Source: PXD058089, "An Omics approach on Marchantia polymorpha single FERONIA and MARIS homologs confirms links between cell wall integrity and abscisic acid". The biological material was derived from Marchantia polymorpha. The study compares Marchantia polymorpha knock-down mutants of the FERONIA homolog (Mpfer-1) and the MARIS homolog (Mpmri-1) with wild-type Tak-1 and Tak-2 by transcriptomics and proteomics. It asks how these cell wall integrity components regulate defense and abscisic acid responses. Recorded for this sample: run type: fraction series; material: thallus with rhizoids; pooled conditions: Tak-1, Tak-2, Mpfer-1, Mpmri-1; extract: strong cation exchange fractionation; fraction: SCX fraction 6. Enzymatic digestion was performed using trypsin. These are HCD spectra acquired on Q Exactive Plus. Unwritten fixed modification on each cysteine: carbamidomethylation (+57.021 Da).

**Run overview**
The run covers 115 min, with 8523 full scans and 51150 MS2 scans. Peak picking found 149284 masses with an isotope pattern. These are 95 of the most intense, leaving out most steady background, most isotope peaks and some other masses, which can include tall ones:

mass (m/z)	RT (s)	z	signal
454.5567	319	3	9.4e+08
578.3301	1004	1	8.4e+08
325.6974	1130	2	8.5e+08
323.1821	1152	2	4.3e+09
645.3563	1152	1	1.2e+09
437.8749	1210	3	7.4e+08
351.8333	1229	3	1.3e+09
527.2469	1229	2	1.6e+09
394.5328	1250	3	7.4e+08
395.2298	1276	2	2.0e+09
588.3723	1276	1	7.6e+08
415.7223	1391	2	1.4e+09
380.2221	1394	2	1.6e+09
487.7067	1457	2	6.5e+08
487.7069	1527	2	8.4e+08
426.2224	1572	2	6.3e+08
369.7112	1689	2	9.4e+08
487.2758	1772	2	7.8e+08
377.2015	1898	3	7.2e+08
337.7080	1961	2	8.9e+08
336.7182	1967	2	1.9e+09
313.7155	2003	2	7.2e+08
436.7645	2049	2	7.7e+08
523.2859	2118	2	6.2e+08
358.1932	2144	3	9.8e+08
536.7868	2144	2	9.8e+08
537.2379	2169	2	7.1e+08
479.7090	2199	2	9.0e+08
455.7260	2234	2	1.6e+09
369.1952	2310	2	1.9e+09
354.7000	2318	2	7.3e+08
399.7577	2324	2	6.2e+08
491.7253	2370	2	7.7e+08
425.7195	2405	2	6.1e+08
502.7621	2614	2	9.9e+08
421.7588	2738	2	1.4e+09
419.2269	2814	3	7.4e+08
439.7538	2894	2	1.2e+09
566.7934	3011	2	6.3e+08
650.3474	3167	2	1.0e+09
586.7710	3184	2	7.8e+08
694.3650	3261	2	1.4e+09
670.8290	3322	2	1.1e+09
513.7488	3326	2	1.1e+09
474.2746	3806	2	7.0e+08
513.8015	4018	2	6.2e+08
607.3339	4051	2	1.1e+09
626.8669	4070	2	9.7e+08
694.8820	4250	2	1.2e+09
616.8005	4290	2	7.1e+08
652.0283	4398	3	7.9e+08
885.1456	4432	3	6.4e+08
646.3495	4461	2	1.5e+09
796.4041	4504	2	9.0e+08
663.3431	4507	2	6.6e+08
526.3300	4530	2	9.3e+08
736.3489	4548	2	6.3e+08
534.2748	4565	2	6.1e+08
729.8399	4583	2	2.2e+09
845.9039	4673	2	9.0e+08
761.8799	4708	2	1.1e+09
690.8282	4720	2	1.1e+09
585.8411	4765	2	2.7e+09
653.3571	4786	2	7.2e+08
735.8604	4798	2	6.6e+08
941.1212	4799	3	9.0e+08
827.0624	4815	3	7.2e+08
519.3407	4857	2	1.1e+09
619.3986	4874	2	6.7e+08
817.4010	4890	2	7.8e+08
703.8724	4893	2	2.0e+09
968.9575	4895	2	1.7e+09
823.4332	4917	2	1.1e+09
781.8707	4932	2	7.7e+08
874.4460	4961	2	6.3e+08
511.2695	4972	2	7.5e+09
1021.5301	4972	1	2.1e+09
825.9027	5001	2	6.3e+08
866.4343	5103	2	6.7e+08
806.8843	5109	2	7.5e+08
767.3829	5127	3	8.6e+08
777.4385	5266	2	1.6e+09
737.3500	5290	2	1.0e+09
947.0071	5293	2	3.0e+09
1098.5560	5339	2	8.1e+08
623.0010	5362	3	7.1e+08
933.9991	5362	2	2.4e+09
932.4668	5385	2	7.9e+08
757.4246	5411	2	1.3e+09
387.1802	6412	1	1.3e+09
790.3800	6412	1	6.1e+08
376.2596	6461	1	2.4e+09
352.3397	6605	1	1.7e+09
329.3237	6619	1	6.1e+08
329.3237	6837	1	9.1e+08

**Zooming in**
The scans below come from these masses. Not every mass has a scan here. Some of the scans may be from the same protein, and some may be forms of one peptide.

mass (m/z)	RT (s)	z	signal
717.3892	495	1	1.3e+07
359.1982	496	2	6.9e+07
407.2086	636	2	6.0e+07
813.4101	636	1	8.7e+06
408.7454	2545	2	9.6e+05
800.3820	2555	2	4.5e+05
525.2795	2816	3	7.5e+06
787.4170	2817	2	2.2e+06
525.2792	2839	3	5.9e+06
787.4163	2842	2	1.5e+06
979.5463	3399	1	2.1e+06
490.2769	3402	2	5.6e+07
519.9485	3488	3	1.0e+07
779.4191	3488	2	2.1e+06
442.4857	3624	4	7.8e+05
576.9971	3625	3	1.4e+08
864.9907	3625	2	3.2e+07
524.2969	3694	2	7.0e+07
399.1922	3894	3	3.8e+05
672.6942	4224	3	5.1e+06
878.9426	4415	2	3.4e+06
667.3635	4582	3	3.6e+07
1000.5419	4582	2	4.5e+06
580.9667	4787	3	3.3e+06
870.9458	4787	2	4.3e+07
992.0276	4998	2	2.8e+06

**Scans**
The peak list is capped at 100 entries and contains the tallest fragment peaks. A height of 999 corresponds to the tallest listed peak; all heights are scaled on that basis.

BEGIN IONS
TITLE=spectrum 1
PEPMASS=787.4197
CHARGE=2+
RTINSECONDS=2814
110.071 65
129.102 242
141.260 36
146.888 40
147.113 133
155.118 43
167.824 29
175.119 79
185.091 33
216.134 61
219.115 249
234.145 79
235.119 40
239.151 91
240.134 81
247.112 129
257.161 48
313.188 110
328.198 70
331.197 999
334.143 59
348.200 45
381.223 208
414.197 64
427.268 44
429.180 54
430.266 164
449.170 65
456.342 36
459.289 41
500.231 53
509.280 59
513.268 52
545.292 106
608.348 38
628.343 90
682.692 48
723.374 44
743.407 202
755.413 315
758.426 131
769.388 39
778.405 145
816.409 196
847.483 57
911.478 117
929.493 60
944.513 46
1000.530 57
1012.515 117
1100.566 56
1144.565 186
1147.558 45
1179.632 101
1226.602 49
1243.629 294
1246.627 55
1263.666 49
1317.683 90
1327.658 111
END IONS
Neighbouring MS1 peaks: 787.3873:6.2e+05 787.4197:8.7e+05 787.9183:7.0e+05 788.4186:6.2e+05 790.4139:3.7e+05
Assignments: {"147.113": "y1 +K", "234.145": "y2 +S", "331.197": "y3 +P", "430.266": "y4 +V", "545.292": "y5 +D", "816.409": "y8 +GVD", "929.493": "y9 +I", "1000.530": "y10 +A", "1147.558": "y11 +M[Oxidation]", "1246.627": "y12 +V", "1317.683": "y13 +A", "723.374": "y14²⁺ +Q", "257.161": "b2 +KQ", "328.198": "b3 +A", "427.268": "b4 +V", "758.426": "b7 +M[Oxidation]AI", "1144.565": "b11", "1243.629": "b12 +V", "129.102": "y1-H2O", "216.134": "y2-H2O", "313.188": "y3-H2O", "911.478": "y9-H2O", "239.151": "b2-H2O", "240.134": "b2-NH3", "1012.515": "b10-NH3", "1179.632": "b12-CH4SO", "1226.602": "b12-NH3", "755.413": "precursor-CH4SO²⁺", "778.405": "precursor-H2O²⁺", "185.091": "int PS"}
Assignment: KQAVM[Oxidation]AIGVDDVPSK (confidence 0.99)
Protein: D-3-phosphoglycerate dehydrogenase (AXG93_1333s1150, A0A176WQX5)
Apparently also in the isolation window: M[Oxidation]VSDLTGM[Oxidation]VVQPHK (2+), giving b2 247.112, b3 334.143, y3 381.223, b4 449.170, y4 509.280, y5 608.348, y12 1327.658

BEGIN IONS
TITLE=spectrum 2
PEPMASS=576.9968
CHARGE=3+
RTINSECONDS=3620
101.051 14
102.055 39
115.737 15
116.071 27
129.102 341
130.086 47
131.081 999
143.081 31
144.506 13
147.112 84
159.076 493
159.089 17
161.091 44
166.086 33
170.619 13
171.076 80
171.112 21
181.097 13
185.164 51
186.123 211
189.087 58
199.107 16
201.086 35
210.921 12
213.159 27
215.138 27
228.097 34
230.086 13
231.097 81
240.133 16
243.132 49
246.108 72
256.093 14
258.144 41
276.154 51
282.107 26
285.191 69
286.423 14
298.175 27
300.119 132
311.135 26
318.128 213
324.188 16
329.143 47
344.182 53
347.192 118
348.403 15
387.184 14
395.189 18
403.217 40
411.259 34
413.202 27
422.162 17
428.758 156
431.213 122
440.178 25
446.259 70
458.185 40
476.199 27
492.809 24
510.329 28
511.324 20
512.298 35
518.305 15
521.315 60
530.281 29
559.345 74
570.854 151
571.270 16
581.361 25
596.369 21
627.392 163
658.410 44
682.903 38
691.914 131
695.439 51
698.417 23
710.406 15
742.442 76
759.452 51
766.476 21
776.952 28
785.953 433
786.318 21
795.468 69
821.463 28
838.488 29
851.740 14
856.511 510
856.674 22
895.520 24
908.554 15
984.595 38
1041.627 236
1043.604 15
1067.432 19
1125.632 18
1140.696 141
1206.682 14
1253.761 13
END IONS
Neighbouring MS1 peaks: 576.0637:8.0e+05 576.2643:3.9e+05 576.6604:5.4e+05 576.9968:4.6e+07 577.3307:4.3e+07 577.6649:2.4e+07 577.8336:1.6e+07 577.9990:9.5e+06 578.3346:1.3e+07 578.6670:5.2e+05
Assignments: {"147.112": "y1 +K", "276.154": "y2 +E", "347.192": "y3 +A", "446.259": "y4 +V", "559.345": "y5 +L", "658.410": "y6 +V", "759.452": "y7 +T", "856.511": "y8 +P", "428.758": "y8²⁺", "984.595": "y9 +K", "492.809": "y9²⁺", "1041.627": "y10 +G", "521.315": "y10²⁺", "1140.696": "y11 +V", "570.854": "y11²⁺", "627.392": "y12²⁺ +I", "691.914": "y13²⁺ +E", "742.442": "y14²⁺ +T", "785.953": "y15²⁺ +S", "159.076": "b2 +SA", "246.108": "b3 +S", "476.199": "b5 +TE", "129.102": "y1-H2O", "130.086": "y1-NH3", "258.144": "y2-H2O", "776.952": "y15-H2O²⁺", "228.097": "b3-H2O", "329.143": "b4-H2O", "458.185": "b5-H2O", "571.270": "b6-H2O", "131.081": "a2", "161.091": "int ST-CO", "171.076": "int ST-H2O", "171.112": "int VA", "181.097": "int PT-H2O", "185.164": "int IV-CO", "186.123": "int GK", "189.087": "int ST", "199.107": "int PT", "201.086": "int AE", "213.159": "int IV", "215.138": "int EI-CO", "231.097": "int TE", "243.132": "int EI", "285.191": "int VGK", "298.175": "int PTV", "300.119": "int STE-H2O", "318.128": "int STE", "344.182": "int TEI", "411.259": "int PTVL", "431.213": "int STEI", "510.329": "int PTVLV", "581.361": "int PTVLVA", "102.055": "immonium E"}
Assignment: SASTEIVGKPTVLVAEK (confidence 0.99)
Protein: D-3-phosphoglycerate dehydrogenase (AXG93_1333s1150, A0A176WQX5)

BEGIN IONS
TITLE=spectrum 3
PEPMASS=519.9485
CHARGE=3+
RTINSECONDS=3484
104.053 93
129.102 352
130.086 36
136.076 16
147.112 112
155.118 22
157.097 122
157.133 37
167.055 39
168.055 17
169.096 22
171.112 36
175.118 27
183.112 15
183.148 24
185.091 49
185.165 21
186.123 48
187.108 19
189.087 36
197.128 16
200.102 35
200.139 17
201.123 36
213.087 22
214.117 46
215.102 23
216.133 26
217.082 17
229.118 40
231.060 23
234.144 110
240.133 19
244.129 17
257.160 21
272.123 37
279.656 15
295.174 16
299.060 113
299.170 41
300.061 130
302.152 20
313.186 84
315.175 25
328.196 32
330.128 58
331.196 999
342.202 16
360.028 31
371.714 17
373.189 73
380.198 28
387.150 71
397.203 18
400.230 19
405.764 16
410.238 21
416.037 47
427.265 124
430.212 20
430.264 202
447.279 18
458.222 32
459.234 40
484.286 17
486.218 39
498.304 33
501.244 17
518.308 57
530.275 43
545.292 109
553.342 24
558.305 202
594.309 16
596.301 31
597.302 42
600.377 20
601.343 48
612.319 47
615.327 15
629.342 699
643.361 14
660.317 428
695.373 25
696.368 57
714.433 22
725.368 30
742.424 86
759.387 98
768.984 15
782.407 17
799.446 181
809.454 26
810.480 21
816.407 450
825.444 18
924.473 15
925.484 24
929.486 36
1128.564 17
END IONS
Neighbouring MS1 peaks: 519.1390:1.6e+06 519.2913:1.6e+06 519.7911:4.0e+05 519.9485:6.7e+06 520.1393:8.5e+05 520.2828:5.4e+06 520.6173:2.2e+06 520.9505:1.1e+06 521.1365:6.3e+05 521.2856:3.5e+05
Compared with scan 1, this peptide measures about 16.00 Da lighter. Recurring here: that scan's b4, y1, y2, y3, y4, y5, y8 and y9. Moved by the same mass: that scan's b7 to 742.424, b11 to 1128.564.
Assignments: {"147.112": "y1 +K", "234.144": "y2 +S", "331.196": "y3 +P", "430.264": "y4 +V", "545.292": "y5 +D", "660.317": "y6 +D", "759.387": "y7 +V", "380.198": "y7²⁺", "816.407": "y8 +G", "929.486": "y9 +I", "257.160": "b2 +KQ", "328.196": "b3 +A", "427.265": "b4 +V", "558.305": "b5 +M", "279.656": "b5²⁺", "629.342": "b6 +A", "315.175": "b6²⁺", "742.424": "b7 +I", "371.714": "b7²⁺", "799.446": "b8 +G", "400.230": "b8²⁺", "1128.564": "b11 +VDD", "129.102": "y1-H2O", "130.086": "y1-NH3", "216.133": "y2-H2O", "313.186": "y3-H2O", "157.097": "y3-H2O²⁺", "240.133": "b2-NH3", "410.238": "b4-NH3", "612.319": "b6-NH3", "601.343": "a6", "714.433": "a7", "171.112": "int AV", "185.091": "int PS", "187.108": "int VD-CO", "197.128": "int VP", "200.102": "int QA", "215.102": "int VD", "231.060": "int DD", "272.123": "int GVD", "299.170": "int QAV", "302.152": "int AVM", "330.128": "int VDD", "373.189": "int AVMA", "387.150": "int GVDD", "430.212": "int QAVM", "104.053": "immonium M"}
Assignment: KQAVMAIGVDDVPSK (confidence 0.99)
Protein: D-3-phosphoglycerate dehydrogenase (AXG93_1333s1150, A0A176WQX5)

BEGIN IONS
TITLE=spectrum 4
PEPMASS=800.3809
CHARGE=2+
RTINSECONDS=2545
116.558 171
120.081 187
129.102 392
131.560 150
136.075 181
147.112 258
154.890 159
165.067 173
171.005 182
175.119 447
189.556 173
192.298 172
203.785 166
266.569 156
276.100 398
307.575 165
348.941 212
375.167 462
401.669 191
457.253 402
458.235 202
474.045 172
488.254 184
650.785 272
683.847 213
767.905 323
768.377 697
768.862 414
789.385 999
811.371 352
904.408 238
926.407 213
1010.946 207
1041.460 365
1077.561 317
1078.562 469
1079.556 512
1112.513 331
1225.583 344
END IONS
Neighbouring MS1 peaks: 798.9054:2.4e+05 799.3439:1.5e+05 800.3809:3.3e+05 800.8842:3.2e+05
Assignments: {"175.119": "y1 +R", "458.235": "y4 +PAD", "789.385": "y7 +PYA", "904.408": "y8 +D", "1041.460": "y9 +H", "1112.513": "y10 +A", "1225.583": "y11 +I", "276.100": "b2 +M[Oxidation]Q", "375.167": "b3 +V", "488.254": "b4 +I", "811.371": "b7 +AHD", "768.377": "precursor-CH4SO²⁺", "136.075": "immonium Y"}
Assignment: M[Oxidation]QVIAHDPYAPADR (confidence 0.99)
Protein: D-3-phosphoglycerate dehydrogenase (AXG93_1333s1150, A0A176WQX5)

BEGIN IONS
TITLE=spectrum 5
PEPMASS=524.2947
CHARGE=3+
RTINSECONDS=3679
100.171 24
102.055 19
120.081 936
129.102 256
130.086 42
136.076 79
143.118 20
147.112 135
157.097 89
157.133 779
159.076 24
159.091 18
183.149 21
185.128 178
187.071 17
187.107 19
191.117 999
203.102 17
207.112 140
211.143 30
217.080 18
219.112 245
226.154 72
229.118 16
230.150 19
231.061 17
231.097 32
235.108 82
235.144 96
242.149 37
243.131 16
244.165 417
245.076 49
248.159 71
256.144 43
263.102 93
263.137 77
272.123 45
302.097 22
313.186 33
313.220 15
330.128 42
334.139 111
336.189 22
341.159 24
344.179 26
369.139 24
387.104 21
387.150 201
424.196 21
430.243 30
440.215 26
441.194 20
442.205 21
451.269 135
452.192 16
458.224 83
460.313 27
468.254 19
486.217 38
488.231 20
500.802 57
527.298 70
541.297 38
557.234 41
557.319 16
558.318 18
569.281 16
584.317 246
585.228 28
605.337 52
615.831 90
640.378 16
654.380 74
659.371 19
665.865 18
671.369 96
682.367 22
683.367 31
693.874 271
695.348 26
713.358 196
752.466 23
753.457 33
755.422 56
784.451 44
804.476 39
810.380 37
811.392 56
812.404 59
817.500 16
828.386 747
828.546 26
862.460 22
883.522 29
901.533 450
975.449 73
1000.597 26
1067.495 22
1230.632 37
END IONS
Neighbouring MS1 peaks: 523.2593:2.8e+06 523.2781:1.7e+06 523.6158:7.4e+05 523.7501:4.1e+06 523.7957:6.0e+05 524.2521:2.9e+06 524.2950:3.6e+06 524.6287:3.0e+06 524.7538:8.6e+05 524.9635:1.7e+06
Assignments: {"147.112": "y1 +K", "248.159": "y2 +T", "460.313": "y4 +VL", "804.476": "y7 +SKE", "901.533": "y8 +P", "451.269": "y8²⁺", "1000.597": "y9 +V", "500.802": "y9²⁺", "558.318": "y10²⁺ +D", "615.831": "y11²⁺ +D", "693.874": "y13²⁺ +GV", "185.128": "b2 +AI", "242.149": "b3 +G", "129.102": "y1-H2O", "130.086": "y1-NH3", "230.150": "y2-H2O", "883.522": "y8-H2O", "157.133": "a2", "272.123": "int GVD", "313.186": "int PSK", "330.128": "int VDD", "387.150": "int GVDD", "541.297": "int PSKEV", "654.380": "int PSKEVL", "102.055": "immonium E"}
Assignment: AIGVDDVPSKEVLTK (confidence 0.99)
Protein: D-3-phosphoglycerate dehydrogenase (AXG93_1333s1150, A0A176WQX5)

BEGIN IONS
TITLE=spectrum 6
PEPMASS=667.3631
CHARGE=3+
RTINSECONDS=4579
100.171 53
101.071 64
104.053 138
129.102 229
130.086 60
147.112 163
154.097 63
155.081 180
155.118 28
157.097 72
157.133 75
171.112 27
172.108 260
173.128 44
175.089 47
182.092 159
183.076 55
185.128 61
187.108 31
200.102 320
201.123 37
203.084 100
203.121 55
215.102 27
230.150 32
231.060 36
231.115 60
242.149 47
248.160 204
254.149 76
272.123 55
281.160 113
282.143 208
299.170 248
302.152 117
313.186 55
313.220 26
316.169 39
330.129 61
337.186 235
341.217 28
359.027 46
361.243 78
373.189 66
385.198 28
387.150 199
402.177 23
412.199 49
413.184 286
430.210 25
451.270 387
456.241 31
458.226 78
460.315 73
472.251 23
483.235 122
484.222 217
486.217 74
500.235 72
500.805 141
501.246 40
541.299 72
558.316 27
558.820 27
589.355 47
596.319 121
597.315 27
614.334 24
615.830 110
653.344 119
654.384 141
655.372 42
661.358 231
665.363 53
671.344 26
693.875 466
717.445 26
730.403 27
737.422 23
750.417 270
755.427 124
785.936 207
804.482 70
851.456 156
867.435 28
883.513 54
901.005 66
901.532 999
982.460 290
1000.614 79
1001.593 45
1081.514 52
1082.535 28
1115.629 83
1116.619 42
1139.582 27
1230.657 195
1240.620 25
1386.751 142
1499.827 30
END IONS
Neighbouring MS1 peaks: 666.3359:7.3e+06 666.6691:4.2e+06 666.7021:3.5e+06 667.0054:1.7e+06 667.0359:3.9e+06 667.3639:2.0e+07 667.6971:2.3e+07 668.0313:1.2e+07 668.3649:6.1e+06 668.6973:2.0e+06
Compared with scan 5, this peptide measures about 429.21 Da heavier. Recurring here: that scan's y4, y7, y8, y8²⁺, y9²⁺, y10²⁺, y11²⁺ and y13²⁺. Shifted by that mass: scan 5's b2 to 614.334 (b6 here).
Assignments: {"147.112": "y1 +K", "248.160": "y2 +T", "361.243": "y3 +L", "460.315": "y4 +V", "589.355": "y5 +E", "717.445": "y6 +K", "804.482": "y7 +S", "901.532": "y8 +P", "451.270": "y8²⁺", "500.805": "y9²⁺ +V", "1115.629": "y10 +D", "558.316": "y10²⁺", "1230.657": "y11 +D", "615.830": "y11²⁺", "665.363": "y12²⁺ +V", "1386.751": "y13 +G", "693.875": "y13²⁺", "1499.827": "y14 +I", "750.417": "y14²⁺", "785.936": "y15²⁺ +A", "851.456": "y16²⁺ +M", "200.102": "b2 +QA", "299.170": "b3 +V", "430.210": "b4 +M", "501.246": "b5 +A", "614.334": "b6 +I", "129.102": "y1-H2O", "130.086": "y1-NH3", "230.150": "y2-H2O", "182.092": "b2-H2O", "183.076": "b2-NH3", "281.160": "b3-H2O", "282.143": "b3-NH3", "412.199": "b4-H2O", "413.184": "b4-NH3", "483.235": "b5-H2O", "484.222": "b5-NH3", "596.319": "b6-H2O", "653.344": "b7-H2O", "867.435": "b9-H2O", "982.460": "b10-H2O", "101.071": "a1", "172.108": "a2", "661.358": "precursor-H2O³⁺", "157.097": "int GV", "157.133": "int AI-CO", "171.112": "int AV", "175.089": "int MA-CO", "185.128": "int AI", "187.108": "int VD-CO", "203.084": "int MA", "203.121": "int VM-CO", "215.102": "int VD", "231.060": "int DD", "231.115": "int VM", "242.149": "int AIG", "272.123": "int GVD", "302.152": "int AVM", "313.186": "int PSK", "316.169": "int MAI", "330.129": "int VDD", "341.217": "int AIGV", "373.189": "int AVMA", "387.150": "int GVDD", "541.299": "int PSKEV", "654.384": "int PSKEVL", "104.053": "immonium M", "558.820": "y10²⁺ M+1"}
Assignment: QAVMAIGVDDVPSKEVLTK (confidence 0.99)
Protein: D-3-phosphoglycerate dehydrogenase (AXG93_1333s1150, A0A176WQX5)

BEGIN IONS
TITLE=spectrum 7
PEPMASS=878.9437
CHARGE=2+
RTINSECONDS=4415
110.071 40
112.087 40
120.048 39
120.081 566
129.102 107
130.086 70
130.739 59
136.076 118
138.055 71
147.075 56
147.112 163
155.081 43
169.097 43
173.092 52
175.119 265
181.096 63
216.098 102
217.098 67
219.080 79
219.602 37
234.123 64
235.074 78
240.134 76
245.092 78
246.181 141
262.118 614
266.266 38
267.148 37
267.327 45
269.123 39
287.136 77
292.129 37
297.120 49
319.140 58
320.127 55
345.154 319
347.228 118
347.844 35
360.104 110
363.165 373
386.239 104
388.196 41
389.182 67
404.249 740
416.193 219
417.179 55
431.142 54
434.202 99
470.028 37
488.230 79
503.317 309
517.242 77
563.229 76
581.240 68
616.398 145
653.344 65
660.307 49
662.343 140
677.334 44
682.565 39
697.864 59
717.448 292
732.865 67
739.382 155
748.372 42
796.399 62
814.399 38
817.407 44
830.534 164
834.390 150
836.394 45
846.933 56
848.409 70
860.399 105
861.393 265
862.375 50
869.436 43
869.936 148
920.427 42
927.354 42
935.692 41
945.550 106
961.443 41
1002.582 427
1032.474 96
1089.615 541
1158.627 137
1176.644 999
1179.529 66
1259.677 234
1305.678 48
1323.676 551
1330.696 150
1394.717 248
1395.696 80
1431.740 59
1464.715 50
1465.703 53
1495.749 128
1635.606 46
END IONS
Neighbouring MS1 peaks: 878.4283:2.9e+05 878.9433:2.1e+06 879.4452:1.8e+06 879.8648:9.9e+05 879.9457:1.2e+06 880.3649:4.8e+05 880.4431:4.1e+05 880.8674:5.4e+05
Assignments: {"147.112": "y1 +K", "246.181": "y2 +V", "347.228": "y3 +T", "404.249": "y4 +G", "503.317": "y5 +V", "616.398": "y6 +L", "717.448": "y7 +T", "830.534": "y8 +I", "945.550": "y9 +D", "1002.582": "y10 +G", "1089.615": "y11 +S", "1176.644": "y12 +S", "1323.676": "y13 +M[Oxidation]", "662.343": "y13²⁺", "1394.717": "y14 +A", "697.864": "y14²⁺", "262.118": "b2 +FN", "363.165": "b3 +T", "434.202": "b4 +A", "581.240": "b5 +M[Oxidation]", "927.354": "b9", "129.102": "y1-H2O", "130.086": "y1-NH3", "386.239": "y4-H2O", "1158.627": "y12-H2O", "1259.677": "y13-CH4SO", "1305.678": "y13-H2O", "653.344": "y13-H2O²⁺", "739.382": "y15-H2O²⁺", "796.399": "y16-H2O²⁺", "245.092": "b2-NH3", "345.154": "b3-H2O", "416.193": "b4-H2O", "417.179": "b4-NH3", "517.242": "b5-CH4SO", "563.229": "b5-H2O", "234.123": "a2", "869.936": "precursor-H2O²⁺", "155.081": "int TA-H2O", "173.092": "int TA", "216.098": "int NT", "219.080": "int AM[Oxidation]", "235.074": "int M[Oxidation]S", "269.123": "int NTA-H2O", "287.136": "int NTA", "320.127": "int TAM[Oxidation]", "120.081": "immonium F"}
Assignment: FNTAM[Oxidation]SSGDITLVGTVK (confidence 0.99)
Protein: D-3-phosphoglycerate dehydrogenase (AXG93_1333s1150, A0A176WQX5)

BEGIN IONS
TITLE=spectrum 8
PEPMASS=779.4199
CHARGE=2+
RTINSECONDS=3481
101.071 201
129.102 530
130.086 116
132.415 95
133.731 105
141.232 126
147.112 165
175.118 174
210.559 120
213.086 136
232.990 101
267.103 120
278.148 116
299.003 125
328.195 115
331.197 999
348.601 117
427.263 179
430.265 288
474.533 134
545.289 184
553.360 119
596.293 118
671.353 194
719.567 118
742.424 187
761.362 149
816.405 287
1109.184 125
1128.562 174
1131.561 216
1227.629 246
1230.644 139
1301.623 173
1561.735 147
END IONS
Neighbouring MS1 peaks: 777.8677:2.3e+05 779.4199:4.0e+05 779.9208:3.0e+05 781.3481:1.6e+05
The same neutral mass as scan 3, in a different charge state and at about the same time. Shared peaks include that scan's b4, b7, b11, y1, y3, y4, y5 and y8.
Assignments: {"147.112": "y1 +K", "331.197": "y3 +PS", "430.265": "y4 +V", "545.289": "y5 +D", "816.405": "y8 +GVD", "1131.561": "y11 +MAI", "1230.644": "y12 +V", "328.195": "b3 +KQA", "427.263": "b4 +V", "742.424": "b7 +MAI", "1128.562": "b11", "1227.629": "b12 +V", "129.102": "y1-H2O", "130.086": "y1-NH3", "101.071": "immonium Q"}
Assignment: KQAVMAIGVDDVPSK (confidence 0.99)
Protein: D-3-phosphoglycerate dehydrogenase (AXG93_1333s1150, A0A176WQX5)

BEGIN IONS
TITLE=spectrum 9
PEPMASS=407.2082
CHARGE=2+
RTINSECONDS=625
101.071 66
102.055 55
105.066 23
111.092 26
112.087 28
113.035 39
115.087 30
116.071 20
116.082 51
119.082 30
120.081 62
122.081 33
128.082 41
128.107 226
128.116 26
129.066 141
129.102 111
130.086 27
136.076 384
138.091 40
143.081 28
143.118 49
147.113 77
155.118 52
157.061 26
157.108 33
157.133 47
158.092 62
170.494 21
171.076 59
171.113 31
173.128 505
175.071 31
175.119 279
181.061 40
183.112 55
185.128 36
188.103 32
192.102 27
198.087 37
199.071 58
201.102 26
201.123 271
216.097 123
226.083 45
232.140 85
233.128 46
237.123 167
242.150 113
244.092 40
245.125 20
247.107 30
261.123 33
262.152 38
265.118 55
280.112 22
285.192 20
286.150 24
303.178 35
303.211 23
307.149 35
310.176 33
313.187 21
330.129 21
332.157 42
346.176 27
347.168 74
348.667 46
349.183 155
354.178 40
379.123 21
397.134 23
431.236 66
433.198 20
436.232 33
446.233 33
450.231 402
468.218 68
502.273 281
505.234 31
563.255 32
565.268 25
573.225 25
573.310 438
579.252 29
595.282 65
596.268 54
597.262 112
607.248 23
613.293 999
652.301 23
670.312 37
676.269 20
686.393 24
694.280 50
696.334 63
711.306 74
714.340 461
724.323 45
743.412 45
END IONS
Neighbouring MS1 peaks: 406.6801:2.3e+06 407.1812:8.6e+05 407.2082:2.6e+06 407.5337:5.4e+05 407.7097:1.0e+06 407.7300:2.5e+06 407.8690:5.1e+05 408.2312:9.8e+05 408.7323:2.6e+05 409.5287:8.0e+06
Assignments: {"175.119": "y1 +R", "262.152": "y2 +S", "349.183": "y3 +S", "450.231": "y4 +T", "613.293": "y5 +Y", "307.149": "y5²⁺", "714.340": "y6 +T", "201.123": "b2 +VT", "157.108": "y1-H2O", "158.092": "y1-NH3", "245.125": "y2-NH3", "332.157": "y3-NH3", "595.282": "y5-H2O", "596.268": "y5-NH3", "696.334": "y6-H2O", "348.667": "y6-H2O²⁺", "183.112": "b2-H2O", "346.176": "b3-H2O", "173.128": "a2", "157.061": "int SS-H2O", "175.071": "int SS", "237.123": "int TY-CO", "247.107": "int TY-H2O", "265.118": "int TY", "112.087": "immonium R-NH3", "136.076": "immonium Y"}
Assignment: VTYTSSR (confidence 0.99)
Protein: D-3-phosphoglycerate dehydrogenase (AXG93_1333s1150, A0A176WQX5)

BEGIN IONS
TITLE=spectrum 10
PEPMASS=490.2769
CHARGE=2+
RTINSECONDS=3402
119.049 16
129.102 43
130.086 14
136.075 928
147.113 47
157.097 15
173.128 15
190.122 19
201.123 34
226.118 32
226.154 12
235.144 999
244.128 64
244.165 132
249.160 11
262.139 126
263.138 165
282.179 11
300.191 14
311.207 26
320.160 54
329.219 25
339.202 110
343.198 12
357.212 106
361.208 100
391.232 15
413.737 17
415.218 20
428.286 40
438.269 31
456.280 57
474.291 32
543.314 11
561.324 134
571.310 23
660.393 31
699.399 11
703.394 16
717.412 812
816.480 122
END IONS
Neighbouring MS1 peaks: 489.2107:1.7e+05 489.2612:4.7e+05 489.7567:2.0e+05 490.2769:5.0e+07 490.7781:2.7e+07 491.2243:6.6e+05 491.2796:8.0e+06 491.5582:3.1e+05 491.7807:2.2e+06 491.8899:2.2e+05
Assignments: {"147.113": "y1 +K", "262.139": "y2 +D", "361.208": "y3 +V", "474.291": "y4 +L", "561.324": "y5 +S", "660.393": "y6 +V", "717.412": "y7 +G", "816.480": "y8 +V", "263.138": "b2 +YV", "320.160": "b3 +G", "129.102": "y1-H2O", "130.086": "y1-NH3", "244.128": "y2-H2O", "343.198": "y3-H2O", "456.280": "y4-H2O", "543.314": "y5-H2O", "699.399": "y7-H2O", "235.144": "a2", "157.097": "int VG", "173.128": "int SL-CO", "201.123": "int SL", "282.179": "int VSL-H2O", "300.191": "int VSL", "357.212": "int GVSL", "415.218": "int SLVD", "136.075": "immonium Y"}
Assignment: YVGVSLVDK (confidence 0.99)
Protein: D-3-phosphoglycerate dehydrogenase (AXG93_1333s1150, A0A176WQX5)

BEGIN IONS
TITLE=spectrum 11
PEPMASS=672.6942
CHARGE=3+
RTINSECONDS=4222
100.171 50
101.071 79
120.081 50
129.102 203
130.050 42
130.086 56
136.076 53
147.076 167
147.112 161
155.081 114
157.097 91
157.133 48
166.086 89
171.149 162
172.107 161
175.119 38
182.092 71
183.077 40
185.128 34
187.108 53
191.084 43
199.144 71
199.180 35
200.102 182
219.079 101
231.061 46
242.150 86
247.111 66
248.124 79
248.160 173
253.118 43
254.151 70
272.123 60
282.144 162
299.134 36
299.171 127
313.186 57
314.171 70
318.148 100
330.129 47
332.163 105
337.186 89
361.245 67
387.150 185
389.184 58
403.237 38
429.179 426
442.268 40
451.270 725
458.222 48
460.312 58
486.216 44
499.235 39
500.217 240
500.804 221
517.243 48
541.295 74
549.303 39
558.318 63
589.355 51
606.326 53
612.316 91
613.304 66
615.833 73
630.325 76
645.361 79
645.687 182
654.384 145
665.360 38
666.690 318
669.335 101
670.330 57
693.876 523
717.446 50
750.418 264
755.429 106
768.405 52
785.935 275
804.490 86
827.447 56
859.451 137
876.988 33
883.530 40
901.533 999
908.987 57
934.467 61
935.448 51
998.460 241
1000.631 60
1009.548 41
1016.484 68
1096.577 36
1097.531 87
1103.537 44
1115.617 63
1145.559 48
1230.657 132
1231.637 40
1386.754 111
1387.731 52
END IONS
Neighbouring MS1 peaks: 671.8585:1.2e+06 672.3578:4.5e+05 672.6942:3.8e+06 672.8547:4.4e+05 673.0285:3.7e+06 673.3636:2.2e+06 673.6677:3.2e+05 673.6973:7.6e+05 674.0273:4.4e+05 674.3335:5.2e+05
Relative to scan 6, the neutral mass is about 15.99 Da heavier. Recurring here: scan 6's y10²⁺, y11, y11²⁺, y12²⁺, y13, y13²⁺, y14²⁺ and y15²⁺. Shifted by that mass, divided by the ion's charge: that scan's b5 to 517.243, b6 to 630.325, y16²⁺ to 859.451.
Assignments: {"147.112": "y1 +K", "248.160": "y2 +T", "361.245": "y3 +L", "460.312": "y4 +V", "589.355": "y5 +E", "717.446": "y6 +K", "901.533": "y8 +PS", "451.270": "y8²⁺", "500.804": "y9²⁺ +V", "558.318": "y10²⁺ +D", "1230.657": "y11 +D", "615.833": "y11²⁺", "665.360": "y12²⁺ +V", "1386.754": "y13 +G", "693.876": "y13²⁺", "750.418": "y14²⁺ +I", "785.935": "y15²⁺ +A", "859.451": "y16²⁺ +M[Oxidation]", "908.987": "y17²⁺ +V", "606.326": "y17³⁺", "200.102": "b2 +QA", "299.171": "b3 +V", "517.243": "b5 +M[Oxidation]A", "630.325": "b6 +I", "129.102": "y1-H2O", "130.086": "y1-NH3", "883.530": "y8-H2O", "442.268": "y8-H2O²⁺", "876.988": "y17-CH4SO²⁺", "182.092": "b2-H2O", "183.077": "b2-NH3", "282.144": "b3-NH3", "429.179": "b4-NH3", "499.235": "b5-H2O", "500.217": "b5-NH3", "612.316": "b6-H2O", "613.304": "b6-NH3", "669.335": "b7-H2O", "768.405": "b8-H2O", "998.460": "b10-H2O", "1097.531": "b11-H2O", "101.071": "a1", "172.107": "a2", "666.690": "precursor-H2O³⁺", "157.097": "int GV", "157.133": "int AI-CO", "185.128": "int AI", "191.084": "int M[Oxidation]A-CO", "219.079": "int M[Oxidation]A", "231.061": "int DD", "242.150": "int AIG", "247.111": "int VM[Oxidation]", "272.123": "int GVD", "313.186": "int PSK", "318.148": "int AVM[Oxidation]", "330.129": "int VDD", "332.163": "int M[Oxidation]AI", "387.150": "int GVDD", "389.184": "int AVM[Oxidation]A", "541.295": "int PSKEV", "654.384": "int PSKEVL"}
Assignment: QAVM[Oxidation]AIGVDDVPSKEVLTK (confidence 0.99)
Protein: D-3-phosphoglycerate dehydrogenase (AXG93_1333s1150, A0A176WQX5)

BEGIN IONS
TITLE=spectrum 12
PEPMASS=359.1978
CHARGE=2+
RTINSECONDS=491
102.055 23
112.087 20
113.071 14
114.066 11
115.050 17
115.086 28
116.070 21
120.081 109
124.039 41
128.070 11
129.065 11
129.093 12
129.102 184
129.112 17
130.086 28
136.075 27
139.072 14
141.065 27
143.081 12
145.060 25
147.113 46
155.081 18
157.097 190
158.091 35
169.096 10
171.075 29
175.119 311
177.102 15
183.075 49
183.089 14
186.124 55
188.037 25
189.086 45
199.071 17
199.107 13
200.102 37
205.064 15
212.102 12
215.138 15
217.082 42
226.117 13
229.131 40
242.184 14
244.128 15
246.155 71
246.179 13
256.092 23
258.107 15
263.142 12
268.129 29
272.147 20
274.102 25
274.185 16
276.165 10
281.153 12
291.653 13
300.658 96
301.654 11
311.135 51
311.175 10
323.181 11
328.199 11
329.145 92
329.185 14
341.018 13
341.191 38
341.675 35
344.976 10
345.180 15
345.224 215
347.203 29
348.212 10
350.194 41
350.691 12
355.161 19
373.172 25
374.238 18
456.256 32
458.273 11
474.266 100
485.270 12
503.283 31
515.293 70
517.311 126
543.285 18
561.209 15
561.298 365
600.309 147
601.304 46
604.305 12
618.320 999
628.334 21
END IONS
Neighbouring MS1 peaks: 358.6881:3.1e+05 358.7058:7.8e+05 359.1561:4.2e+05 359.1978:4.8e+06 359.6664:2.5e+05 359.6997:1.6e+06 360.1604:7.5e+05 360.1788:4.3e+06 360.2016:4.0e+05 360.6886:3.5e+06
Assignments: {"175.119": "y1 +R", "246.155": "y2 +A", "345.224": "y3 +V", "474.266": "y4 +E", "561.298": "y5 +S", "281.153": "y5²⁺", "618.320": "y6 +G", "157.097": "b2 +VG", "244.128": "b3 +S", "373.172": "b4 +E", "158.091": "y1-NH3", "229.131": "y2-NH3", "328.199": "y3-NH3", "456.256": "y4-H2O", "272.147": "y5-H2O²⁺", "600.309": "y6-H2O", "300.658": "y6-H2O²⁺", "226.117": "b3-H2O", "355.161": "b4-H2O", "129.102": "a2", "350.194": "precursor-H2O²⁺", "145.060": "int GS", "189.086": "int SE-CO", "199.071": "int SE-H2O", "217.082": "int SE", "256.092": "int GSE-H2O", "274.102": "int GSE", "102.055": "immonium E", "112.087": "immonium R-NH3", "129.112": "immonium R"}
Assignment: VGSEVAR (confidence 0.99)
Protein: D-3-phosphoglycerate dehydrogenase (AXG93_1333s1150, A0A176WQX5)

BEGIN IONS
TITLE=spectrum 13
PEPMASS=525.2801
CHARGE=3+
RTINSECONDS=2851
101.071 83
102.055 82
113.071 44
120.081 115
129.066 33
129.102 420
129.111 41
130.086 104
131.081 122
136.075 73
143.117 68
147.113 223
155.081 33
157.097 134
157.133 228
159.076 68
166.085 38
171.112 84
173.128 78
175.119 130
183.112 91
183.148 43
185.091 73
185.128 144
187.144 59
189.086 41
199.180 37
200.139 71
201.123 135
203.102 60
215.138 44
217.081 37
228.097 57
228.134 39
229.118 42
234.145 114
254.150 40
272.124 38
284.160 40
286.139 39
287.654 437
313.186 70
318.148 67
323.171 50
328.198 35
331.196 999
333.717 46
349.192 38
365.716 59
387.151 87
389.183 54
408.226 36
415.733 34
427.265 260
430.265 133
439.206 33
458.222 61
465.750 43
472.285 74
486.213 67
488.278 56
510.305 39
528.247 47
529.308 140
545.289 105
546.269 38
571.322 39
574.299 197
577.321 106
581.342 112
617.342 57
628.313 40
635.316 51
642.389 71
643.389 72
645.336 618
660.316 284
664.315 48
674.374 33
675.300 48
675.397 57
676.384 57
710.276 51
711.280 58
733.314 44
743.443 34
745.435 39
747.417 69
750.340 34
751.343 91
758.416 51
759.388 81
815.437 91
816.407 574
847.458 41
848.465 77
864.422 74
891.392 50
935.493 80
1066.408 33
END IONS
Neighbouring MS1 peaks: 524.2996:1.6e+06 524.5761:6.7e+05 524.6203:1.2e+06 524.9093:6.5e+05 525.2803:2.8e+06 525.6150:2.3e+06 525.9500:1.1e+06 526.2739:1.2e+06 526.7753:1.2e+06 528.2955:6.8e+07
Same neutral mass as scan 1, in a different charge state. Recurring here: that scan's b4, b7, y1, y2, y3, y4, y5 and y8.
Assignments: {"147.113": "y1 +K", "234.145": "y2 +S", "331.196": "y3 +P", "430.265": "y4 +V", "545.289": "y5 +D", "660.316": "y6 +D", "759.388": "y7 +V", "816.407": "y8 +G", "328.198": "b3 +KQA", "427.265": "b4 +V", "574.299": "b5 +M[Oxidation]", "287.654": "b5²⁺", "645.336": "b6 +A", "323.171": "b6²⁺", "758.416": "b7 +I", "815.437": "b8 +G", "408.226": "b8²⁺", "129.102": "y1-H2O", "130.086": "y1-NH3", "313.186": "y3-H2O", "157.097": "y3-H2O²⁺", "120.081": "b2-H2O²⁺", "510.305": "b5-CH4SO", "581.342": "b6-CH4SO", "628.313": "b6-NH3", "617.342": "a6", "143.117": "int AV-CO", "157.133": "int AI-CO", "171.112": "int AV", "185.091": "int PS", "185.128": "int AI", "272.124": "int GVD", "284.160": "int VPS", "318.148": "int AVM[Oxidation]", "387.151": "int GVDD", "389.183": "int AVM[Oxidation]A", "101.071": "immonium Q"}
Assignment: KQAVM[Oxidation]AIGVDDVPSK (confidence 0.98)
Protein: D-3-phosphoglycerate dehydrogenase (AXG93_1333s1150, A0A176WQX5)
Apparently also in the isolation window: EVKEENVTLGPTVR (3+), giving y1 175.119, b2 229.118, y4 472.285, y5 529.308, y6 642.389, y7 743.443

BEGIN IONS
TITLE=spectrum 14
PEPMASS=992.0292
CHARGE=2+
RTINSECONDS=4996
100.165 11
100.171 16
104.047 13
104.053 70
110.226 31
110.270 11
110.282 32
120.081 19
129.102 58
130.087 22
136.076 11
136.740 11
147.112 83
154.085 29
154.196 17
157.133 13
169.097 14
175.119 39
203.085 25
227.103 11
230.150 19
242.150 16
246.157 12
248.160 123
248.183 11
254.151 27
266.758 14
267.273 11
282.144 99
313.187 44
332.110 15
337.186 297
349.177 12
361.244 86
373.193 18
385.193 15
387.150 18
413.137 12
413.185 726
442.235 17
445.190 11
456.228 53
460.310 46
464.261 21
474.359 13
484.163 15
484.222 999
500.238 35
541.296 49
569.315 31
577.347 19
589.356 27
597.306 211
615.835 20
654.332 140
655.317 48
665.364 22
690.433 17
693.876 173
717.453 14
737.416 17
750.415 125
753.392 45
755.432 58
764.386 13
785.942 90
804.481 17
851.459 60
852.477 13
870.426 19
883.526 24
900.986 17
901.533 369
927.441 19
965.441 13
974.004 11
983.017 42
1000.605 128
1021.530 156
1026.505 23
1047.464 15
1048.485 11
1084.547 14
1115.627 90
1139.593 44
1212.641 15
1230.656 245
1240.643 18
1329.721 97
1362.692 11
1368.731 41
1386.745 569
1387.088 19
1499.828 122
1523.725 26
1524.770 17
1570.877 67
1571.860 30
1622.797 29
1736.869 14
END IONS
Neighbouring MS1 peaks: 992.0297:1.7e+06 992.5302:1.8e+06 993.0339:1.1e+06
Compared with scan 6, this peptide measures about 17.02 Da lighter. Recurring here: that scan's y11²⁺, y12²⁺, y13, y13²⁺, y14, y14²⁺, y15²⁺ and y16²⁺. Moved by the same mass: that scan's b3 to 282.144, b4 to 413.185, b5 to 484.222, b6 to 597.306.
Assignments: {"147.112": "y1 +K", "248.160": "y2 +T", "361.244": "y3 +L", "460.310": "y4 +V", "589.356": "y5 +E", "717.453": "y6 +K", "804.481": "y7 +S", "901.533": "y8 +P", "1000.605": "y9 +V", "1115.627": "y10 +D", "1230.656": "y11 +D", "615.835": "y11²⁺", "1329.721": "y12 +V", "665.364": "y12²⁺", "1386.745": "y13 +G", "693.876": "y13²⁺", "1499.828": "y14 +I", "750.415": "y14²⁺", "1570.877": "y15 +A", "785.942": "y15²⁺", "851.459": "y16²⁺ +M", "900.986": "y17²⁺ +V", "282.144": "b3 +[Gln->pyro-Glu]-QAV", "413.185": "b4 +M", "484.222": "b5 +A", "597.306": "b6 +I", "654.332": "b7 +G", "753.392": "b8 +V", "1523.725": "b15", "1622.797": "b16 +V", "129.102": "y1-H2O", "130.087": "y1-NH3", "230.150": "y2-H2O", "883.526": "y8-H2O", "1212.641": "y11-H2O", "1368.731": "y13-H2O", "965.441": "b10-H2O", "254.151": "a3", "456.228": "a5", "569.315": "a6", "983.017": "precursor-H2O²⁺", "203.085": "int MA", "242.150": "int AIG", "313.187": "int PSK", "387.150": "int GVDD", "541.296": "int PSKEV", "104.053": "immonium M"}
Assignment: [Gln->pyro-Glu]-QAVMAIGVDDVPSKEVLTK (confidence 0.99)
Protein: D-3-phosphoglycerate dehydrogenase (AXG93_1333s1150, A0A176WQX5)

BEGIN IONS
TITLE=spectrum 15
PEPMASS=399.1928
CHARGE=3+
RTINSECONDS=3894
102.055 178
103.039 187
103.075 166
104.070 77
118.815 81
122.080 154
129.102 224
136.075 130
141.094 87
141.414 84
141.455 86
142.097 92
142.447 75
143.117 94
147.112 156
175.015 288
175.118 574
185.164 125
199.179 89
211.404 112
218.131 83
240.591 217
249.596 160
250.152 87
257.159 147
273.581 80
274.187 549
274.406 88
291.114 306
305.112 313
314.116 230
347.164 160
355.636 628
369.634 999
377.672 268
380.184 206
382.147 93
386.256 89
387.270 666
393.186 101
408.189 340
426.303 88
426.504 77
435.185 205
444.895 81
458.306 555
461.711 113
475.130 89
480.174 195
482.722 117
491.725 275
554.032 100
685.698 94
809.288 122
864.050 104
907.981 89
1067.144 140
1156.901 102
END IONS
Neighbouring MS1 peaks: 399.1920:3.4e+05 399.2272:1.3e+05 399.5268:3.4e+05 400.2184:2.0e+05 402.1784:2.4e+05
Assignments: {"175.118": "y1 +R", "274.187": "y2 +V", "387.270": "y3 +L", "458.306": "y4 +A", "435.185": "y7²⁺ +D[Cation:Ca]EE", "491.725": "y8²⁺ +I", "380.184": "y10³⁺ +GV", "480.174": "b5", "809.288": "b8 +EEA", "257.159": "y2-NH3", "482.722": "y8-H2O²⁺", "393.186": "precursor-H2O³⁺", "102.055": "immonium E"}
Assignment: GGVIDEEALVR and a calcium ion in place of two protons (+37.947 Da), position not fixed by the fragments (confidence 0.90)
Protein: D-3-phosphoglycerate dehydrogenase (AXG93_1333s1150, A0A176WQX5)

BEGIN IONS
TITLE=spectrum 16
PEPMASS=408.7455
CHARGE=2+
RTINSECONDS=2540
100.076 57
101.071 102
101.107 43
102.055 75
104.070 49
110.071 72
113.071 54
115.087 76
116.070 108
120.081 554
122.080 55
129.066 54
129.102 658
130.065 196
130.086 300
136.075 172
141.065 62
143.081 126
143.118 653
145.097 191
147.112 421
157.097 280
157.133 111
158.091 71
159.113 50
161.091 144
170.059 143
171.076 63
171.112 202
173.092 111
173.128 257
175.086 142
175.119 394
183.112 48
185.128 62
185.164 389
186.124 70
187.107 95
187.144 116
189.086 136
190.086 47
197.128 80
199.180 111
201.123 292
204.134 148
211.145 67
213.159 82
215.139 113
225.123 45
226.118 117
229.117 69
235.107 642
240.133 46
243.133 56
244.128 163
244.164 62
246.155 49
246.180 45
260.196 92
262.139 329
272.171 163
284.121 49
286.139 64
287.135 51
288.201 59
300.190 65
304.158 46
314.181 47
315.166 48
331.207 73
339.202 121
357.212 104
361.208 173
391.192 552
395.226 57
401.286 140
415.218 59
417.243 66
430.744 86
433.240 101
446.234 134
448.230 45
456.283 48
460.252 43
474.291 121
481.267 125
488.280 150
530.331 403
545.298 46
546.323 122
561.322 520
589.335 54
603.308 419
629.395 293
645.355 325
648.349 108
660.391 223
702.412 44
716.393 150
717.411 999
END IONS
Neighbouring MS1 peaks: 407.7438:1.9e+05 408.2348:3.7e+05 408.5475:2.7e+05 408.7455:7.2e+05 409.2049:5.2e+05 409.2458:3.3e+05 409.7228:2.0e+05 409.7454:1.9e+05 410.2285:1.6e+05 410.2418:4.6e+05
Against scan 10, this peptide measures about 163.06 Da lighter. Recurring here: scan 10's y1, y2, y3, y4, y5, y6 and y7. Moved by the same mass: scan 10's b3 to 157.097 (b2 here).
Assignments: {"147.112": "y1 +K", "262.139": "y2 +D", "361.208": "y3 +V", "474.291": "y4 +L", "561.322": "y5 +S", "660.391": "y6 +V", "717.411": "y7 +G", "157.097": "b2 +VG", "456.283": "b5 +VSL", "130.086": "y1-NH3", "244.128": "y2-H2O", "129.102": "a2", "300.190": "int VSL", "357.212": "int GVSL", "415.218": "int SLVD", "101.107": "immonium K"}
Assignment: VGVSLVDK (confidence 0.99)
Protein: D-3-phosphoglycerate dehydrogenase (AXG93_1333s1150, A0A176WQX5)

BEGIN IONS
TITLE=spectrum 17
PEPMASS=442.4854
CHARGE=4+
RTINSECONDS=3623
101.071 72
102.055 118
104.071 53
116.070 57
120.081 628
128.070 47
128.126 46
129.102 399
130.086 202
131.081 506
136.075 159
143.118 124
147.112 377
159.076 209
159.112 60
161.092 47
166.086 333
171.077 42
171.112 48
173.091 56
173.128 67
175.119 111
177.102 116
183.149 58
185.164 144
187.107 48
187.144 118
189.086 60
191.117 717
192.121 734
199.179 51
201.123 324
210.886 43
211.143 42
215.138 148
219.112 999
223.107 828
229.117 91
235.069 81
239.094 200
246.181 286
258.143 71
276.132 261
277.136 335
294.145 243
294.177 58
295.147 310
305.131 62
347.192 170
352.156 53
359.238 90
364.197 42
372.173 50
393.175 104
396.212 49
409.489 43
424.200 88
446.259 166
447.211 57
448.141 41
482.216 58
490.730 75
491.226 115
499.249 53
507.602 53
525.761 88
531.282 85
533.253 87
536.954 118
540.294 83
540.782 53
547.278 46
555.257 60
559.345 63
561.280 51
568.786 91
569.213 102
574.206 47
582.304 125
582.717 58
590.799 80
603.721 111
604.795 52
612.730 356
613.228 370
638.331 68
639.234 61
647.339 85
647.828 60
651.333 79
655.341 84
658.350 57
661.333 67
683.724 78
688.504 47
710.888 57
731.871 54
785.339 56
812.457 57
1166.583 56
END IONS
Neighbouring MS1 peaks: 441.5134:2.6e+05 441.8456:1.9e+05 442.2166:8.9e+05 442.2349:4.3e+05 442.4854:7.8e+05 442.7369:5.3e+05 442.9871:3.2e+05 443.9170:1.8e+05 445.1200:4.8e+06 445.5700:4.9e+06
Assignments: {"147.112": "y1 +K", "347.192": "y3 +AE", "446.259": "y4 +V", "559.345": "y5 +L", "710.888": "y13²⁺", "536.954": "y15³⁺ +ST", "159.076": "b2 +SA", "555.257": "b11²⁺", "604.795": "b12²⁺ +V", "661.333": "b13²⁺ +L", "129.102": "y1-H2O", "130.086": "y1-NH3", "258.143": "y2-H2O", "131.081": "a2", "102.055": "immonium E"}
Assignment: SASTEIVGKPTVLVAEK with a calcium ion in place of two protons (+37.947 Da); the site is not settled (confidence 0.40)
Protein: D-3-phosphoglycerate dehydrogenase (AXG93_1333s1150, A0A176WQX5), if the peptide is right

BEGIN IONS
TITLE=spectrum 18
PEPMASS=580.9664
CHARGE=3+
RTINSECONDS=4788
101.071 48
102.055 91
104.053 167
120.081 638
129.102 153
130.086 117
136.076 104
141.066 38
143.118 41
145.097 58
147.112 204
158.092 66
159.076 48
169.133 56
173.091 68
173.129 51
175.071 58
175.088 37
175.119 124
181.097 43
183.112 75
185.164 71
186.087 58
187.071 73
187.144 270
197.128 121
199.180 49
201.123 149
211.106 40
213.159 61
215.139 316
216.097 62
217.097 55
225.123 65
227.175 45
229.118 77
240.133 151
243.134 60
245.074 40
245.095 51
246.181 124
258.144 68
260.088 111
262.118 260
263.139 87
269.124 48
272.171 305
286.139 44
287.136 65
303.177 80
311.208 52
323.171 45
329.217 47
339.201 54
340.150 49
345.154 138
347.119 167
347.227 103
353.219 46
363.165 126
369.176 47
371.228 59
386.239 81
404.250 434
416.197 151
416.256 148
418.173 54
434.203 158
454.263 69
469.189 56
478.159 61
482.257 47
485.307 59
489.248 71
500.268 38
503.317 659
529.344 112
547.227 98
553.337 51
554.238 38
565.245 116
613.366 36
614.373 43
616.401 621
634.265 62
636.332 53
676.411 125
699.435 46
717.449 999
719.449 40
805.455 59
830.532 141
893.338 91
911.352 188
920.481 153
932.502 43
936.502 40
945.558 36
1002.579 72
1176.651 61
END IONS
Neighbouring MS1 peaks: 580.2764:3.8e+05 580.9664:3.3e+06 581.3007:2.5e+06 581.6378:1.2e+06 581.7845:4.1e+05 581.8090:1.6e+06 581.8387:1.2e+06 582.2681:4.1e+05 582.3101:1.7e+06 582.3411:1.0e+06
Relative to scan 7, this peptide measures about 16.00 Da lighter. Shared peaks include scan 7's y4, y5, y6, y7, y8, y9, y10 and y12. Shifted by that mass: scan 7's b5 to 565.245, b9 to 911.352.
Assignments: {"147.112": "y1 +K", "246.181": "y2 +V", "347.227": "y3 +T", "404.250": "y4 +G", "503.317": "y5 +V", "616.401": "y6 +L", "717.449": "y7 +T", "830.532": "y8 +I", "945.558": "y9 +D", "1002.579": "y10 +G", "1176.651": "y12 +SS", "262.118": "b2 +FN", "363.165": "b3 +T", "434.203": "b4 +A", "565.245": "b5 +M", "911.352": "b9", "129.102": "y1-H2O", "130.086": "y1-NH3", "329.217": "y3-H2O", "386.239": "y4-H2O", "485.307": "y5-H2O", "699.435": "y7-H2O", "245.095": "b2-NH3", "345.154": "b3-H2O", "547.227": "b5-H2O", "634.265": "b6-H2O", "893.338": "b9-H2O", "141.066": "int GT-H2O", "145.097": "int TA-CO", "159.076": "int GT", "173.091": "int TA", "173.129": "int TV-CO", "175.071": "int SS", "183.112": "int TV-H2O", "185.164": "int LV-CO", "187.144": "int IT-CO", "197.128": "int IT-H2O", "201.123": "int TV", "213.159": "int LV", "215.139": "int IT", "216.097": "int NT", "229.118": "int DI", "240.133": "int VGT-H2O", "258.144": "int VGT", "260.088": "int SGD", "269.124": "int NTA-H2O", "286.139": "int GDI", "287.136": "int NTA", "347.119": "int SSGD", "371.228": "int TLVG", "418.173": "int NTAM", "104.053": "immonium M", "120.081": "immonium F"}
Assignment: FNTAMSSGDITLVGTVK (confidence 0.99)
Protein: D-3-phosphoglycerate dehydrogenase (AXG93_1333s1150, A0A176WQX5)
Apparently also in the isolation window: ELDEFLLQR (2+), giving y1 175.119, b2 243.134, y2 303.177, y4 529.344, y5 676.411, y6 805.455, y7 920.481

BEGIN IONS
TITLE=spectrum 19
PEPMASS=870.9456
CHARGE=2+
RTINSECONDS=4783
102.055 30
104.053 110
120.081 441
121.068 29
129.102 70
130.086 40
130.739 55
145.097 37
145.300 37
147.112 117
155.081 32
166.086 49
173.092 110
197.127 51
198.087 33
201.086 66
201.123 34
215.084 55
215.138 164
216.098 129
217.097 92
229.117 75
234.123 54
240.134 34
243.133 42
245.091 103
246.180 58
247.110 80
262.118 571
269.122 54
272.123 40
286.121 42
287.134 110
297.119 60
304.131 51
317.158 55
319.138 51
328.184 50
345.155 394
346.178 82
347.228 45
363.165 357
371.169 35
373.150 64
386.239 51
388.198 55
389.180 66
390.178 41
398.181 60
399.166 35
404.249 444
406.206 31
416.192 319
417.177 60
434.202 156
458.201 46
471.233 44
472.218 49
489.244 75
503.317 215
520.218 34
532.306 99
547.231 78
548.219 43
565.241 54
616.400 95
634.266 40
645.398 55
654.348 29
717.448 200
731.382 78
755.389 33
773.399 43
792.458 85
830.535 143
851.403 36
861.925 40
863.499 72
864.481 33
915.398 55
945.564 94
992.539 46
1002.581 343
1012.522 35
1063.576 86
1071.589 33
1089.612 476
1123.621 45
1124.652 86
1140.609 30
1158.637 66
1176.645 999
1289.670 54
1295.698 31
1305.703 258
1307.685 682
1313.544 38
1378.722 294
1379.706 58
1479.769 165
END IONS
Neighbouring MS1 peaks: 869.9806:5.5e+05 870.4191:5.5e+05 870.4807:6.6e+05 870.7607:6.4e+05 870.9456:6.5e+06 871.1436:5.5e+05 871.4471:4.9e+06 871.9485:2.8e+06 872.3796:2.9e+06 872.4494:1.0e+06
Same neutral mass as scan 18, in a different charge state and at about the same time. The peaks in common include scan 18's y4, y5, y6, y7, y8, y9, y10 and y12.
Assignments: {"147.112": "y1 +K", "246.180": "y2 +V", "347.228": "y3 +T", "404.249": "y4 +G", "503.317": "y5 +V", "616.400": "y6 +L", "717.448": "y7 +T", "830.535": "y8 +I", "945.564": "y9 +D", "1002.581": "y10 +G", "1089.612": "y11 +S", "1176.645": "y12 +S", "1307.685": "y13 +M", "654.348": "y13²⁺", "1378.722": "y14 +A", "1479.769": "y15 +T", "262.118": "b2 +FN", "363.165": "b3 +T", "434.202": "b4 +A", "565.241": "b5 +M", "129.102": "y1-H2O", "130.086": "y1-NH3", "386.239": "y4-H2O", "1158.637": "y12-H2O", "1289.670": "y13-H2O", "731.382": "y15-H2O²⁺", "245.091": "b2-NH3", "345.155": "b3-H2O", "416.192": "b4-H2O", "417.177": "b4-NH3", "547.231": "b5-H2O", "548.219": "b5-NH3", "634.266": "b6-H2O", "234.123": "a2", "406.206": "a4", "145.097": "int TA-CO", "155.081": "int TA-H2O", "173.092": "int TA", "197.127": "int IT-H2O", "198.087": "int NT-H2O", "201.123": "int TV", "215.138": "int IT", "216.098": "int NT", "229.117": "int DI", "269.122": "int NTA-H2O", "286.121": "int TAM-H2O", "287.134": "int NTA", "304.131": "int TAM", "104.053": "immonium M", "120.081": "immonium F"}
Assignment: FNTAMSSGDITLVGTVK (confidence 0.99)
Protein: D-3-phosphoglycerate dehydrogenase (AXG93_1333s1150, A0A176WQX5)

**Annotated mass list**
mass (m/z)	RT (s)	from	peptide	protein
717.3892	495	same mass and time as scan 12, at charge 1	VGSEVAR	D-3-phosphoglycerate dehydrogenase (A0A176WQX5)
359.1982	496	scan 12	VGSEVAR	D-3-phosphoglycerate dehydrogenase (A0A176WQX5)
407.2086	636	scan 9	VTYTSSR	D-3-phosphoglycerate dehydrogenase (A0A176WQX5)
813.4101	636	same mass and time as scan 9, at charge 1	VTYTSSR	D-3-phosphoglycerate dehydrogenase (A0A176WQX5)
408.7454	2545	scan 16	VGVSLVDK	D-3-phosphoglycerate dehydrogenase (A0A176WQX5)
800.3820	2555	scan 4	M[Oxidation]QVIAHDPYAPADR	D-3-phosphoglycerate dehydrogenase (A0A176WQX5)
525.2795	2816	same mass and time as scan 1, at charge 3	KQAVM[Oxidation]AIGVDDVPSK	D-3-phosphoglycerate dehydrogenase (A0A176WQX5)
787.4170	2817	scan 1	KQAVM[Oxidation]AIGVDDVPSK	D-3-phosphoglycerate dehydrogenase (A0A176WQX5)
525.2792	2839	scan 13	KQAVM[Oxidation]AIGVDDVPSK	D-3-phosphoglycerate dehydrogenase (A0A176WQX5)
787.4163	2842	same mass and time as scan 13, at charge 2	KQAVM[Oxidation]AIGVDDVPSK	D-3-phosphoglycerate dehydrogenase (A0A176WQX5)
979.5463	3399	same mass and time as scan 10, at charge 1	YVGVSLVDK	D-3-phosphoglycerate dehydrogenase (A0A176WQX5)
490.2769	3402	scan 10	YVGVSLVDK	D-3-phosphoglycerate dehydrogenase (A0A176WQX5)
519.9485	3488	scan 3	KQAVMAIGVDDVPSK	D-3-phosphoglycerate dehydrogenase (A0A176WQX5)
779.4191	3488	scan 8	KQAVMAIGVDDVPSK	D-3-phosphoglycerate dehydrogenase (A0A176WQX5)
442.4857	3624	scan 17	SASTEIVGKPTVLVAEK and a calcium ion in place of two protons (+37.947 Da), position not fixed by the fragments (only a guess)	D-3-phosphoglycerate dehydrogenase (A0A176WQX5), if the peptide is right
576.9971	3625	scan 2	SASTEIVGKPTVLVAEK	D-3-phosphoglycerate dehydrogenase (A0A176WQX5)
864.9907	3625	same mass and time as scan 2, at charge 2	SASTEIVGKPTVLVAEK	D-3-phosphoglycerate dehydrogenase (A0A176WQX5)
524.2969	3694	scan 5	AIGVDDVPSKEVLTK	D-3-phosphoglycerate dehydrogenase (A0A176WQX5)
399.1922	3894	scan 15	GGVIDEEALVR with a calcium ion in place of two protons (+37.947 Da) (unlocalised)	D-3-phosphoglycerate dehydrogenase (A0A176WQX5)
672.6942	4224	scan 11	QAVM[Oxidation]AIGVDDVPSKEVLTK	D-3-phosphoglycerate dehydrogenase (A0A176WQX5)
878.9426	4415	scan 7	FNTAM[Oxidation]SSGDITLVGTVK	D-3-phosphoglycerate dehydrogenase (A0A176WQX5)
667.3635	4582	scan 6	QAVMAIGVDDVPSKEVLTK	D-3-phosphoglycerate dehydrogenase (A0A176WQX5)
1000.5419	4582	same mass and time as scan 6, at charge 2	QAVMAIGVDDVPSKEVLTK	D-3-phosphoglycerate dehydrogenase (A0A176WQX5)
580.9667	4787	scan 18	FNTAMSSGDITLVGTVK	D-3-phosphoglycerate dehydrogenase (A0A176WQX5)
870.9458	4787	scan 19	FNTAMSSGDITLVGTVK	D-3-phosphoglycerate dehydrogenase (A0A176WQX5)
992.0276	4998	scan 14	[Gln->pyro-Glu]-QAVMAIGVDDVPSKEVLTK	D-3-phosphoglycerate dehydrogenase (A0A176WQX5)

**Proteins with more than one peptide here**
- Scans 1, 2, 3, 4, 5, 6, 7, 8, 9, 10, 11, 12, 13, 14, 15, 16, 18 and 19: 11 peptides of D-3-phosphoglycerate dehydrogenase (AXG93_1333s1150, A0A176WQX5). These scans cover residues 81-97, 221-229, 239-245, 252-265, 320-330, 442-448, 520-536 and 596-615 of its 630 residues. Scan 17 may belong here too.